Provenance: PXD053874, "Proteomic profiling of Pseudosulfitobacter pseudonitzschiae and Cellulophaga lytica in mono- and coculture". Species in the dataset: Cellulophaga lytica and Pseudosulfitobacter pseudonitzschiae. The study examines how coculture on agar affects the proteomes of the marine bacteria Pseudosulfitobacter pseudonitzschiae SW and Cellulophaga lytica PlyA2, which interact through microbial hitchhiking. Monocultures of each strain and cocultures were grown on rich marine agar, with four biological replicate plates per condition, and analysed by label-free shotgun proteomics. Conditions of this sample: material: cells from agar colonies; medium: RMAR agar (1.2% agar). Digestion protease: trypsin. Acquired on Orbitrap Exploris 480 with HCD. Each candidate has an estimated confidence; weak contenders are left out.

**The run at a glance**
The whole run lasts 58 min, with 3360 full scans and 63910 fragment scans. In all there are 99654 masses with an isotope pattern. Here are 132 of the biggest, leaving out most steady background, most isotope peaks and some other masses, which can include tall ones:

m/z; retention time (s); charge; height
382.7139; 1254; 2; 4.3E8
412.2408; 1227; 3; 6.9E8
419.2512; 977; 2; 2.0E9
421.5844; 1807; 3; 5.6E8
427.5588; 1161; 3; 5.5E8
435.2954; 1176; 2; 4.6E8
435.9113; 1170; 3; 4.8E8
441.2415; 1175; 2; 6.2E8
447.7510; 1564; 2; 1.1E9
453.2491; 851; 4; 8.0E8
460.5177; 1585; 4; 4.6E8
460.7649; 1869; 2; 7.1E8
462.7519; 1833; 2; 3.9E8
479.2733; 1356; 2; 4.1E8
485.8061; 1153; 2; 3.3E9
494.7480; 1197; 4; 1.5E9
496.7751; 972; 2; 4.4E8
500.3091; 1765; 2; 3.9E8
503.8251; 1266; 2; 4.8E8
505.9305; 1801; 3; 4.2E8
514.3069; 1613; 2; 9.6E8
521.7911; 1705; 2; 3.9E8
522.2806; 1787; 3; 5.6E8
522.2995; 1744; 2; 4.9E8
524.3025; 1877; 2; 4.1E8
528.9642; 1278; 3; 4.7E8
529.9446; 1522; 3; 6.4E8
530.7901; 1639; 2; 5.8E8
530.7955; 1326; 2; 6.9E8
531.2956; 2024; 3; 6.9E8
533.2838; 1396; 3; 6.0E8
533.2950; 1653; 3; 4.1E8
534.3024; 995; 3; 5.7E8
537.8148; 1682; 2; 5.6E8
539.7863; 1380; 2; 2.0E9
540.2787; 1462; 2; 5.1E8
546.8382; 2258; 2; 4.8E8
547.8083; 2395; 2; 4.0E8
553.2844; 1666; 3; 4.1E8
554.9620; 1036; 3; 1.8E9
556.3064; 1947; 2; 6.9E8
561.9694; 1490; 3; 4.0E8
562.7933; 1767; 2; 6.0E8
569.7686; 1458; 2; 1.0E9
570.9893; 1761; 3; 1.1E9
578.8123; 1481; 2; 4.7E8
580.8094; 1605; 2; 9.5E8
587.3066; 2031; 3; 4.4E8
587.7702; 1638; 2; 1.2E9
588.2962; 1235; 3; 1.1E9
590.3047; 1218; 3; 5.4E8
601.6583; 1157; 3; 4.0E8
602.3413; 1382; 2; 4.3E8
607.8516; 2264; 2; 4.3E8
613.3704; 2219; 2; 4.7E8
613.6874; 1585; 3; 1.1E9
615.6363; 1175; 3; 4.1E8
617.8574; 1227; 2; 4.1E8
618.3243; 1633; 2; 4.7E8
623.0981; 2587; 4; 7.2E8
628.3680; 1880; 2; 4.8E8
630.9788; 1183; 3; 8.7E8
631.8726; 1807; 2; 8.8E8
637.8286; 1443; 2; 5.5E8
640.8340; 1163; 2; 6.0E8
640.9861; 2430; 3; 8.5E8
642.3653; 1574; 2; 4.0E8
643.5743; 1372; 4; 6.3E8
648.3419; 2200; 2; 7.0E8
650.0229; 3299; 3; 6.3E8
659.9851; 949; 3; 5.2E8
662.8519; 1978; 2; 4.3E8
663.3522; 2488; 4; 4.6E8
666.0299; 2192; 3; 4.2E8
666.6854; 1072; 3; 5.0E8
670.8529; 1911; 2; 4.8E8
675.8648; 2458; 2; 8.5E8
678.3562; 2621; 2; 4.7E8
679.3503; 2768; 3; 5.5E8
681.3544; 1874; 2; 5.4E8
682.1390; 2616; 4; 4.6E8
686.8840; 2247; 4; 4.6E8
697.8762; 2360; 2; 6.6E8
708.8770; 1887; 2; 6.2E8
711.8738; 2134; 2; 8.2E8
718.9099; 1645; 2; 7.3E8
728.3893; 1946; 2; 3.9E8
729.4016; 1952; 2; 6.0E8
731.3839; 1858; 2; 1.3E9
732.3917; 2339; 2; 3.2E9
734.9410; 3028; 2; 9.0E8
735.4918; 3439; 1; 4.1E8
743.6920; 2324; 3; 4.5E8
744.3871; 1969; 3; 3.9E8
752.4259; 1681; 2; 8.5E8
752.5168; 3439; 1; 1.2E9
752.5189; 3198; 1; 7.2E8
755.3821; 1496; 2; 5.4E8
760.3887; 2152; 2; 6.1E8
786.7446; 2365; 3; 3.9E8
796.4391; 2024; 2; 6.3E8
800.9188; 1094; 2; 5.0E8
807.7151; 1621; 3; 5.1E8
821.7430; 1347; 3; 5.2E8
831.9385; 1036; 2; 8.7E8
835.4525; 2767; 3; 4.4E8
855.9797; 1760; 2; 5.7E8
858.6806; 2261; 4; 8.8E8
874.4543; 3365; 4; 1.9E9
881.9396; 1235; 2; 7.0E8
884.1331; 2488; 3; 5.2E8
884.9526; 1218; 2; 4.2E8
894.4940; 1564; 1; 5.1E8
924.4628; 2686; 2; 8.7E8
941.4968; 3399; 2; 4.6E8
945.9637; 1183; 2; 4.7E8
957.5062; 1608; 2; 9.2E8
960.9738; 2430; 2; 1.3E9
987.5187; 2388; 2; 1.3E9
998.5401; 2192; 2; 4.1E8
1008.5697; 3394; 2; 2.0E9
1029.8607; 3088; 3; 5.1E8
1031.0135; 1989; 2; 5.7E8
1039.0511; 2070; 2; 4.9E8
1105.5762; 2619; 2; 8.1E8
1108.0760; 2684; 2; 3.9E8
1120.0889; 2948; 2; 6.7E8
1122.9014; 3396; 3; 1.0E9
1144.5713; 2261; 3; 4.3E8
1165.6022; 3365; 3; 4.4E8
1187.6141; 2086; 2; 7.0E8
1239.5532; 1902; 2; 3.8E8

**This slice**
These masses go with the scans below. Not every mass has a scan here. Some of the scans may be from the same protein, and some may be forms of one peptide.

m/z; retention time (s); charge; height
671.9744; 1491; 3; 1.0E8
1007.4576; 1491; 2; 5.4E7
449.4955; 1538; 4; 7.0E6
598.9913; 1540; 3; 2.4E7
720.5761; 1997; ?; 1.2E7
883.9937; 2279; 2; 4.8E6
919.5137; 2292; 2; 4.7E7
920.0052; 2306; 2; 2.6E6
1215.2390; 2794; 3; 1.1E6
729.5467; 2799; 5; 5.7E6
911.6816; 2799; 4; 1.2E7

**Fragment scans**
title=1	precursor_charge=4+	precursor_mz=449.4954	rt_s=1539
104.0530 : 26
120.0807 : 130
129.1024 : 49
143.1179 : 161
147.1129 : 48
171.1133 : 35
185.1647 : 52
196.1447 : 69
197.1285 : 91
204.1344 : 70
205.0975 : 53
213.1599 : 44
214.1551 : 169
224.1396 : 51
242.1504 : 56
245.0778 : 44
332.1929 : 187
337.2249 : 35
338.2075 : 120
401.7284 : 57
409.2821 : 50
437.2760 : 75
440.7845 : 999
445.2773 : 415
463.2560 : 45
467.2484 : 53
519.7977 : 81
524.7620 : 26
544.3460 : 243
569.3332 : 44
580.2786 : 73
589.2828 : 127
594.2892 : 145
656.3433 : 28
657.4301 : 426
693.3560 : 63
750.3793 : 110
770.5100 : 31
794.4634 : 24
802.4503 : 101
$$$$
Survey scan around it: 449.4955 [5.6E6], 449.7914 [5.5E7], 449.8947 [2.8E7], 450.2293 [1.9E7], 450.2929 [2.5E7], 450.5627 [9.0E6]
Assignments: 147.1129 -> y(1) +K, 794.4634 -> y(7), 463.2560 -> y(8)^2 +M, 519.7977 -> y(9)^2 +L, 569.3332 -> y(10)^2 +V, 129.1024 -> y(1)-H2O, 104.0530 -> immonium M
Leading candidate: LEDGGSVVLMSHLGRPK
Probability: 90%
Source protein: Phosphoglycerate kinase (pgk, F0RHC6)

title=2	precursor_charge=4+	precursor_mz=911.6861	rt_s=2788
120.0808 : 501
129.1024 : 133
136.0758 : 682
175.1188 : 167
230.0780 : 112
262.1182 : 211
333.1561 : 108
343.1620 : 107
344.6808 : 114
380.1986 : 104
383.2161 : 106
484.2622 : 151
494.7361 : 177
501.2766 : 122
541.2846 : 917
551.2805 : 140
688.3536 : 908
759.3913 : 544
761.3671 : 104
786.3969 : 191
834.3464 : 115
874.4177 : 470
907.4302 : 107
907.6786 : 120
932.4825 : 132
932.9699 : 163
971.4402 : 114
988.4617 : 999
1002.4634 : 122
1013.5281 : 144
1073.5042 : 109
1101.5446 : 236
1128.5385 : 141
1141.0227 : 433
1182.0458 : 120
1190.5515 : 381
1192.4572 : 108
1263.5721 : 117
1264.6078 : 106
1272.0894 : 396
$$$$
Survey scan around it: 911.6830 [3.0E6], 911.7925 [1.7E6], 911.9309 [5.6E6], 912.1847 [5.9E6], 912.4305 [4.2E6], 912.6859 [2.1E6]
Assignments: 175.1188 -> y(1) +R, 383.2161 -> y(3) +AH, 484.2622 -> y(4) +T, 541.2846 -> y(5) +G, 688.3536 -> y(6) +F, 344.6808 -> y(6)^2, 759.3913 -> y(7) +A, 380.1986 -> y(7)^2, 874.4177 -> y(8) +D, 988.4617 -> y(9) +N, 494.7361 -> y(9)^2, 1101.5446 -> y(10) +I, 551.2805 -> y(10)^2, 1264.6078 -> y(11) +Y, 262.1182 -> b(2) +FN, 333.1561 -> b(3) +A, 834.3464 -> b(15)^2, 1141.0227 -> b(21)^2, 1190.5515 -> b(22)^2 +V, 1272.0894 -> b(23)^2 +Y, 971.4402 -> y(9)-NH3, 1182.0458 -> b(22)-NH3^2, 1263.5721 -> b(23)-NH3^2, 907.4302 -> prec-NH3^4, 230.0780 -> int(ND), 343.1620 -> int(IND), 120.0808 -> immonium F, 136.0758 -> immonium Y, 907.6786 -> prec-NH3^4 isotope
Leading candidate: FNAEEEKGGDDFAEQLSKLGDVYINDAFGTAHR
Probability: 90%
Source protein: Phosphoglycerate kinase (pgk, F0RHC6)

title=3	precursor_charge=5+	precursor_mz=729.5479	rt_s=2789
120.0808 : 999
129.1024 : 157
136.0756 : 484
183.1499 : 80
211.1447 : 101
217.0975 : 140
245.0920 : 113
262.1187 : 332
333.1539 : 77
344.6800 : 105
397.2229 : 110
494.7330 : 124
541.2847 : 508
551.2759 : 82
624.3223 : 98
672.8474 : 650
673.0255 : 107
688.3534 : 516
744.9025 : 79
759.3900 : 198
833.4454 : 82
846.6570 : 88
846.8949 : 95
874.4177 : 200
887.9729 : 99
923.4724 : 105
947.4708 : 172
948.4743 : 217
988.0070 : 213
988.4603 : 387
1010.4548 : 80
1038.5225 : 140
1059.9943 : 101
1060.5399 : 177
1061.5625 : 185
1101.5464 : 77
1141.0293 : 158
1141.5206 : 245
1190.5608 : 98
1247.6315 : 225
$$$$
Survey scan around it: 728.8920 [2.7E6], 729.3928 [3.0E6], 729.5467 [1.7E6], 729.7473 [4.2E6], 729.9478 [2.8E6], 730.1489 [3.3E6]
The same neutral mass as scan 2, in a different charge state and at about the same time. Shared peaks include scan 2's y(6), y(6)^2, y(7), y(8), y(9), y(9)^2, y(10) and y(10)^2.
Assignments: 541.2847 -> y(5), 688.3534 -> y(6) +F, 344.6800 -> y(6)^2, 759.3900 -> y(7) +A, 874.4177 -> y(8) +D, 988.4603 -> y(9) +N, 494.7330 -> y(9)^2, 1101.5464 -> y(10) +I, 551.2759 -> y(10)^2, 262.1187 -> b(2) +FN, 333.1539 -> b(3) +A, 1190.5608 -> b(22)^2, 923.4724 -> y(17)-H2O^2, 245.0920 -> b(2)-NH3, 120.0808 -> immonium F, 136.0756 -> immonium Y
Leading candidate: FNAEEEKGGDDFAEQLSKLGDVYINDAFGTAHR
Probability: 90%
Source protein: Phosphoglycerate kinase (pgk, F0RHC6)

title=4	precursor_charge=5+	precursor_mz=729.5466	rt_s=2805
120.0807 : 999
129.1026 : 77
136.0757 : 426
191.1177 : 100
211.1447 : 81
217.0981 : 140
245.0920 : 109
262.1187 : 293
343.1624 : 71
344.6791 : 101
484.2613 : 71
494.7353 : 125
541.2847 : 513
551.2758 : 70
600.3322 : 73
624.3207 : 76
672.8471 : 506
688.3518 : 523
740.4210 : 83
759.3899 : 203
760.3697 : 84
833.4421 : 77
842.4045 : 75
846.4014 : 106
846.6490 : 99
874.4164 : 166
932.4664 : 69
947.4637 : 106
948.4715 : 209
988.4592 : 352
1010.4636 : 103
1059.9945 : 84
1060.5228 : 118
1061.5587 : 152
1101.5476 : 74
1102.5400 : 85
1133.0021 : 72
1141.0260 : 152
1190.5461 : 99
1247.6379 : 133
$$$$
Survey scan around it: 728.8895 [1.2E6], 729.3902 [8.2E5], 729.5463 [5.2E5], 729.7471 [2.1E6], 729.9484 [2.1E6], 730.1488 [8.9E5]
Same precursor as scan 3 and at about the same time. The peaks in common include that scan's y(6), y(6)^2, y(7), y(8), y(9), y(9)^2, y(10) and y(10)^2.
Assignments: 484.2613 -> y(4), 541.2847 -> y(5) +G, 688.3518 -> y(6) +F, 344.6791 -> y(6)^2, 759.3899 -> y(7) +A, 874.4164 -> y(8) +D, 988.4592 -> y(9) +N, 494.7353 -> y(9)^2, 1101.5476 -> y(10) +I, 551.2758 -> y(10)^2, 932.4664 -> y(17)^2, 262.1187 -> b(2) +FN, 1141.0260 -> b(21)^2, 1190.5461 -> b(22)^2 +V, 245.0920 -> b(2)-NH3, 343.1624 -> int(IND), 120.0807 -> immonium F, 136.0757 -> immonium Y
Leading candidate: FNAEEEKGGDDFAEQLSKLGDVYINDAFGTAHR
Probability: 90%
Source protein: Phosphoglycerate kinase (pgk, F0RHC6)

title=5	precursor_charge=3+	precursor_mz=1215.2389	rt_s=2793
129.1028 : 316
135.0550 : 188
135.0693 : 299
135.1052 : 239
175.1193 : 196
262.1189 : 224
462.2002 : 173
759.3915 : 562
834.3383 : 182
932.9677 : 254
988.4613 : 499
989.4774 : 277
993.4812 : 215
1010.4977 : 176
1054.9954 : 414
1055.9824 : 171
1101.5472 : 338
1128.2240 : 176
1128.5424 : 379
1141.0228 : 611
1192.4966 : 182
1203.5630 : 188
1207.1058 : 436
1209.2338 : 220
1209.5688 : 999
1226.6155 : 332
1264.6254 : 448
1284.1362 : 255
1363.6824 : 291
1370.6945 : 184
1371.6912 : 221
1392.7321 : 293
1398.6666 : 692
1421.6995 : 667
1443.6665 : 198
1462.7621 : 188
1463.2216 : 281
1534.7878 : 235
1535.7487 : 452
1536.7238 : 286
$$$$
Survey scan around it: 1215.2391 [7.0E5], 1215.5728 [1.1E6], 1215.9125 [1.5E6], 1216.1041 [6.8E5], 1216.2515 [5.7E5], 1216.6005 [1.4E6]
The same neutral mass as scan 4, in a different charge state and at about the same time. Shared peaks include that scan's b(2), b(21)^2, y(7), y(9) and y(10).
Assignments: 175.1193 -> y(1) +R, 759.3915 -> y(7), 988.4613 -> y(9) +ND, 1101.5472 -> y(10) +I, 1264.6254 -> y(11) +Y, 1363.6824 -> y(12) +V, 1226.6155 -> y(22)^2, 1284.1362 -> y(23)^2 +D, 1398.6666 -> y(26)^2 +GGD, 262.1189 -> b(2) +FN, 462.2002 -> b(4) +AE, 834.3383 -> b(15)^2, 1054.9954 -> b(19)^2, 1141.0228 -> b(21)^2 +GD, 1209.2338 -> prec-H2O^3, 1209.5688 -> prec-NH3^3
Leading candidate: FNAEEEKGGDDFAEQLSKLGDVYINDAFGTAHR
Probability: 90%
Source protein: Phosphoglycerate kinase (pgk, F0RHC6)

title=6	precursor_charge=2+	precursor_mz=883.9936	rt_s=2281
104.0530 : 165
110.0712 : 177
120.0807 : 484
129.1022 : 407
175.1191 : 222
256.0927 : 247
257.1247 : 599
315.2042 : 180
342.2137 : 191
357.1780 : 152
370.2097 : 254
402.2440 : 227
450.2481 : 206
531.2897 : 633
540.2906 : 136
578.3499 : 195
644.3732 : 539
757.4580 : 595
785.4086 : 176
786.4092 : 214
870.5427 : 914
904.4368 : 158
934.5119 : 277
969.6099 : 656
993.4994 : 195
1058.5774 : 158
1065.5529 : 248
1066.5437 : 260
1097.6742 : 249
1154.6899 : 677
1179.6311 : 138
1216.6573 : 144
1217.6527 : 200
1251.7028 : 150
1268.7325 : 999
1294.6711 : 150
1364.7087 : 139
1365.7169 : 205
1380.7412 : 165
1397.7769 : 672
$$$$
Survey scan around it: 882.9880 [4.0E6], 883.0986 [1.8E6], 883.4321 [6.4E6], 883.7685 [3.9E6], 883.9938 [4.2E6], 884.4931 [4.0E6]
Assignments: 175.1191 -> y(1) +R, 402.2440 -> y(3) +NL, 531.2897 -> y(4) +E, 644.3732 -> y(5) +I, 757.4580 -> y(6) +L, 870.5427 -> y(7) +L, 969.6099 -> y(8) +V, 1097.6742 -> y(9) +Q, 1154.6899 -> y(10) +G, 1268.7325 -> y(11) +N, 1397.7769 -> y(12) +E, 257.1247 -> b(3) +AAN, 370.2097 -> b(4) +L, 1251.7028 -> y(11)-NH3, 1380.7412 -> y(12)-NH3, 993.4994 -> b(10)-NH3, 342.2137 -> a(4), 357.1780 -> int(NLE)
Leading candidate: AANLENGQVLLIENLR
Probability: 99%
Source protein: Phosphoglycerate kinase (pgk, F0RHC6)

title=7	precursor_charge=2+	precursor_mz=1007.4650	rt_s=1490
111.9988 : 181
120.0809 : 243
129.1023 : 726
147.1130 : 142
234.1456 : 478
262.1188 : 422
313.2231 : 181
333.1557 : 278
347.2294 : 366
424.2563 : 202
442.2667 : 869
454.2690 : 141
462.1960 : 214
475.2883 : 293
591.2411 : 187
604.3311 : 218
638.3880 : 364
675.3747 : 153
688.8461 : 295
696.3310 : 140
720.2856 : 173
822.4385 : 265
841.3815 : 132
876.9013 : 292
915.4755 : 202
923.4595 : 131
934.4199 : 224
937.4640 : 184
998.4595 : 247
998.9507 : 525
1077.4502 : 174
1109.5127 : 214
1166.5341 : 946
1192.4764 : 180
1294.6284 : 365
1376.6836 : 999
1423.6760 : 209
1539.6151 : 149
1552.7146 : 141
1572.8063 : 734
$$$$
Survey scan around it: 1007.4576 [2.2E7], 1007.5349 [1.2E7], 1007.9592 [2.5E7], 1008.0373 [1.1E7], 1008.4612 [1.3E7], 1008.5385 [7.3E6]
Assignments: 147.1130 -> y(1) +K, 234.1456 -> y(2) +S, 347.2294 -> y(3) +L, 475.2883 -> y(4) +Q, 604.3311 -> y(5) +E, 675.3747 -> y(6) +A, 822.4385 -> y(7) +F, 937.4640 -> y(8) +D, 1109.5127 -> y(10) +GD, 1166.5341 -> y(11) +G, 1294.6284 -> y(12) +K, 1423.6760 -> y(13) +E, 1552.7146 -> y(14) +E, 841.3815 -> y(15)^2 +E, 876.9013 -> y(16)^2 +A, 262.1188 -> b(2) +FN, 333.1557 -> b(3) +A, 462.1960 -> b(4) +E, 591.2411 -> b(5) +E, 720.2856 -> b(6) +E, 1077.4502 -> b(10), 1192.4764 -> b(11) +D, 1539.6151 -> b(14) +FAE, 129.1023 -> y(1)-H2O, 998.4595 -> prec-H2O^2, 998.9507 -> prec-NH3^2, 120.0809 -> immonium F
Leading candidate: FNAEEEKGGDDFAEQLSK
Probability: 90%
Source protein: Phosphoglycerate kinase (pgk, F0RHC6)
Probably mixed in: LAKEPVPEQVNIAYGETR (2+, m/z 1007.54): 313.2231 -> b(3), 442.2667 -> b(4), 638.3880 -> b(6), 696.3310 -> y(6), 923.4595 -> y(8), 1376.6836 -> y(12), 1572.8063 -> y(14)

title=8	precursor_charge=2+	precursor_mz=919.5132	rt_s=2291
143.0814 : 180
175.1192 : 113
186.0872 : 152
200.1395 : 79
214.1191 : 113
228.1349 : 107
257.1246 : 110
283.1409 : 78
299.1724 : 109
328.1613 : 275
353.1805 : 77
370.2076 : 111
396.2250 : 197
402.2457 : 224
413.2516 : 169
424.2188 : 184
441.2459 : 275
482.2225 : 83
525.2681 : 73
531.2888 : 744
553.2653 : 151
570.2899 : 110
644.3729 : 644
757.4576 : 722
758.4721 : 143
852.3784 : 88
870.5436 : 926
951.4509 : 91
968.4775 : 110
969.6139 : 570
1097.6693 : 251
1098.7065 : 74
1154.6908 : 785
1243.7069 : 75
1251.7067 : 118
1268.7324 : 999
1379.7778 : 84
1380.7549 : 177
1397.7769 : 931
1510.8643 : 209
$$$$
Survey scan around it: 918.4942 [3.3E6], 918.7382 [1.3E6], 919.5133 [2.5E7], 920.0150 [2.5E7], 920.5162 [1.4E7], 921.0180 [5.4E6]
Relative to scan 6, this peptide measures about 71.04 Da heavier. Shared peaks include that scan's y(5), y(6), y(7), y(8), y(9), y(10), y(11) and y(12). Moved by the same mass: that scan's b(3) to 328.1613 (b(4) here), b(4) to 441.2459 (b(5) here).
Assignments: 175.1192 -> y(1) +R, 402.2457 -> y(3) +NL, 531.2888 -> y(4) +E, 644.3729 -> y(5) +I, 757.4576 -> y(6) +L, 870.5436 -> y(7) +L, 969.6139 -> y(8) +V, 1097.6693 -> y(9) +Q, 1154.6908 -> y(10) +G, 1268.7324 -> y(11) +N, 1397.7769 -> y(12) +E, 1510.8643 -> y(13) +L, 143.0814 -> b(2) +AA, 214.1191 -> b(3) +A, 328.1613 -> b(4) +N, 441.2459 -> b(5) +L, 570.2899 -> b(6) +E, 968.4775 -> b(10), 1251.7067 -> y(11)-NH3, 1379.7778 -> y(12)-H2O, 1380.7549 -> y(12)-NH3, 424.2188 -> b(5)-NH3, 553.2653 -> b(6)-NH3, 852.3784 -> b(9)-NH3, 951.4509 -> b(10)-NH3, 413.2516 -> a(5), 186.0872 -> int(AN), 200.1395 -> int(NL-CO), 228.1349 -> int(NL), 257.1246 -> int(AAN), 299.1724 -> int(ANL), 370.2076 -> int(AANL)
Leading candidate: AAANLENGQVLLIENLR
Probability: 99%
Source protein: Phosphoglycerate kinase (pgk, F0RHC6)

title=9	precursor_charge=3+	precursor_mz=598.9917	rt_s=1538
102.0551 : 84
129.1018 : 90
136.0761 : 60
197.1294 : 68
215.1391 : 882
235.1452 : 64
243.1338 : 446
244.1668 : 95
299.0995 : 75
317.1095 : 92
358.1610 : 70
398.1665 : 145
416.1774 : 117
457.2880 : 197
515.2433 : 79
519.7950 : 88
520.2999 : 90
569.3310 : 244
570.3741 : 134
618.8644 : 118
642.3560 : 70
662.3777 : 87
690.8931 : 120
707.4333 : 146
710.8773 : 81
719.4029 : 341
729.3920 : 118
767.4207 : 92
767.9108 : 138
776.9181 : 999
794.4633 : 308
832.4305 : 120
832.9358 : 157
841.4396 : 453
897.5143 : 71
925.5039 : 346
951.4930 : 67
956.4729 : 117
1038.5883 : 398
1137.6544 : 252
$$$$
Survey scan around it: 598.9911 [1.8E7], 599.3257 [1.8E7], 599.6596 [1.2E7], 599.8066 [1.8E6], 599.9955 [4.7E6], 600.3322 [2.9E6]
Same neutral mass as scan 1, in a different charge state and at about the same time. Recurring here: scan 1's y(7), y(9)^2 and y(10)^2.
Assignments: 244.1668 -> y(2) +PK, 457.2880 -> y(4) +GR, 570.3741 -> y(5) +L, 707.4333 -> y(6) +H, 794.4633 -> y(7) +S, 925.5039 -> y(8) +M, 1038.5883 -> y(9) +L, 519.7950 -> y(9)^2, 1137.6544 -> y(10) +V, 569.3310 -> y(10)^2, 618.8644 -> y(11)^2 +V, 662.3777 -> y(12)^2 +S, 690.8931 -> y(13)^2 +G, 719.4029 -> y(14)^2 +G, 776.9181 -> y(15)^2 +D, 841.4396 -> y(16)^2 +E, 243.1338 -> b(2) +LE, 358.1610 -> b(3) +D, 129.1018 -> y(1)-H2O, 767.9108 -> y(15)-H2O^2, 832.4305 -> y(16)-H2O^2, 215.1391 -> a(2), 317.1095 -> int(DGGS), 102.0551 -> immonium E, 520.2999 -> y(9)^2 isotope, 832.9358 -> y(16)-H2O^2 isotope
Leading candidate: LEDGGSVVLMSHLGRPK
Probability: 99%
Source protein: Phosphoglycerate kinase (pgk, F0RHC6)

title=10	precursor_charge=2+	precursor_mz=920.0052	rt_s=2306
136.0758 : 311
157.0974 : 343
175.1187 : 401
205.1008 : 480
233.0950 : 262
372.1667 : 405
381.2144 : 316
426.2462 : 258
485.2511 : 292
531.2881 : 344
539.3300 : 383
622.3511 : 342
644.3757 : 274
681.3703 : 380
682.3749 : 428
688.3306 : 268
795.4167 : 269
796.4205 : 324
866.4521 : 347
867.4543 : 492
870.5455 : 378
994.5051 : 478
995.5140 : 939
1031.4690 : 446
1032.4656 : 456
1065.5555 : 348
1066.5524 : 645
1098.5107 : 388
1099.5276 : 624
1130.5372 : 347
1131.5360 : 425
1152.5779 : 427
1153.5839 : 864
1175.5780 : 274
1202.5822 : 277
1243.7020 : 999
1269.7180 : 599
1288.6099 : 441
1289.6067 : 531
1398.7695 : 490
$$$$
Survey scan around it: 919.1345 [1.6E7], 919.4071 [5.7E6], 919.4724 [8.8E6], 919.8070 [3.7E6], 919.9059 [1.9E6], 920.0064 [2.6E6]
Relative to scan 8, this peptide measures about 0.98 Da heavier. The peaks in common include scan 8's y(1), y(4), y(5) and y(7). Shifted by that mass: that scan's y(11) to 1269.7180, y(12) to 1398.7695.
Assignments: 175.1187 -> y(1) +R, 531.2881 -> y(4) +ENL, 644.3757 -> y(5) +I, 870.5455 -> y(7) +LL, 1269.7180 -> y(11), 1398.7695 -> y(12) +E
Leading candidate: AAANLEN[Deamidated]GQVLLIENLR
Probability: 60%
Source protein: Phosphoglycerate kinase (pgk, F0RHC6), if the peptide is right

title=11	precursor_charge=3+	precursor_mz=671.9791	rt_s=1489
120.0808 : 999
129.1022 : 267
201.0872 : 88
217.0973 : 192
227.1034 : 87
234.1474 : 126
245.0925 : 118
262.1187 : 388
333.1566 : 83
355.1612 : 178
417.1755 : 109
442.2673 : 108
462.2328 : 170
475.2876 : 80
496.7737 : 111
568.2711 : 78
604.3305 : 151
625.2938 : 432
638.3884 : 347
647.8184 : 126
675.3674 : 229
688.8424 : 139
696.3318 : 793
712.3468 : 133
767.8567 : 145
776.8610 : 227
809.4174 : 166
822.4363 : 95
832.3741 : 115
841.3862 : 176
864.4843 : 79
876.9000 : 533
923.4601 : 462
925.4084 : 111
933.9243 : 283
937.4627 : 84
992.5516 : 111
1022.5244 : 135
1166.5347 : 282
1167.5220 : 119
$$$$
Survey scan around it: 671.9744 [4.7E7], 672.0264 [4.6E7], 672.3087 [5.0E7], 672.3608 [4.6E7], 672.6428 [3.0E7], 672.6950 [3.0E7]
Same neutral mass as scan 7, at another charge and at about the same time. Recurring here: scan 7's y(4), y(5), y(6), y(7), y(8), y(11), y(15)^2 and y(16)^2.
Assignments: 234.1474 -> y(2) +SK, 475.2876 -> y(4) +QL, 604.3305 -> y(5) +E, 675.3674 -> y(6) +A, 822.4363 -> y(7) +F, 937.4627 -> y(8) +D, 1166.5347 -> y(11) +GGD, 647.8184 -> y(12)^2 +K, 776.8610 -> y(14)^2 +EE, 841.3862 -> y(15)^2 +E, 876.9000 -> y(16)^2 +A, 933.9243 -> y(17)^2 +N, 262.1187 -> b(2) +FN, 333.1566 -> b(3) +A, 129.1022 -> y(1)-H2O, 767.8567 -> y(14)-H2O^2, 832.3741 -> y(15)-H2O^2, 245.0925 -> b(2)-NH3, 201.0872 -> int(AE), 120.0808 -> immonium F
Leading candidate: FNAEEEKGGDDFAEQLSK
Probability: 90%
Source protein: Phosphoglycerate kinase (pgk, F0RHC6)
Probably mixed in: LAKEPVPEQVNIAYGETR (3+, m/z 672.03): 442.2673 -> b(4), 462.2328 -> y(4), 625.2938 -> y(5), 638.3884 -> b(6), 696.3318 -> y(6), 809.4174 -> y(7), 864.4843 -> b(8), 923.4601 -> y(8), 1022.5244 -> y(9)

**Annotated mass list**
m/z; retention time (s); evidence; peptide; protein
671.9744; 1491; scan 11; FNAEEEKGGDDFAEQLSK; pgk
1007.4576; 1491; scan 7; FNAEEEKGGDDFAEQLSK; pgk
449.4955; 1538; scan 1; LEDGGSVVLMSHLGRPK; pgk
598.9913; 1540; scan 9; LEDGGSVVLMSHLGRPK; pgk
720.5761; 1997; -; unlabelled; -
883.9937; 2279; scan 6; AANLENGQVLLIENLR; pgk
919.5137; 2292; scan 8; AAANLENGQVLLIENLR; pgk
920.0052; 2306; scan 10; AAANLEN[Deamidated]GQVLLIENLR (uncertain); pgk, if the peptide is right
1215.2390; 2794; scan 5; FNAEEEKGGDDFAEQLSKLGDVYINDAFGTAHR; pgk
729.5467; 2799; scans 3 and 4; FNAEEEKGGDDFAEQLSKLGDVYINDAFGTAHR; pgk
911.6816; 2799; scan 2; FNAEEEKGGDDFAEQLSKLGDVYINDAFGTAHR; pgk

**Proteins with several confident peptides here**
- Scans 1, 2, 3, 4, 5, 6, 7, 8, 9 and 11: 5 peptides of Phosphoglycerate kinase (pgk, F0RHC6). These scans cover residues 47-63 and 101-150 of its 396 residues. Scan 10 may belong here too.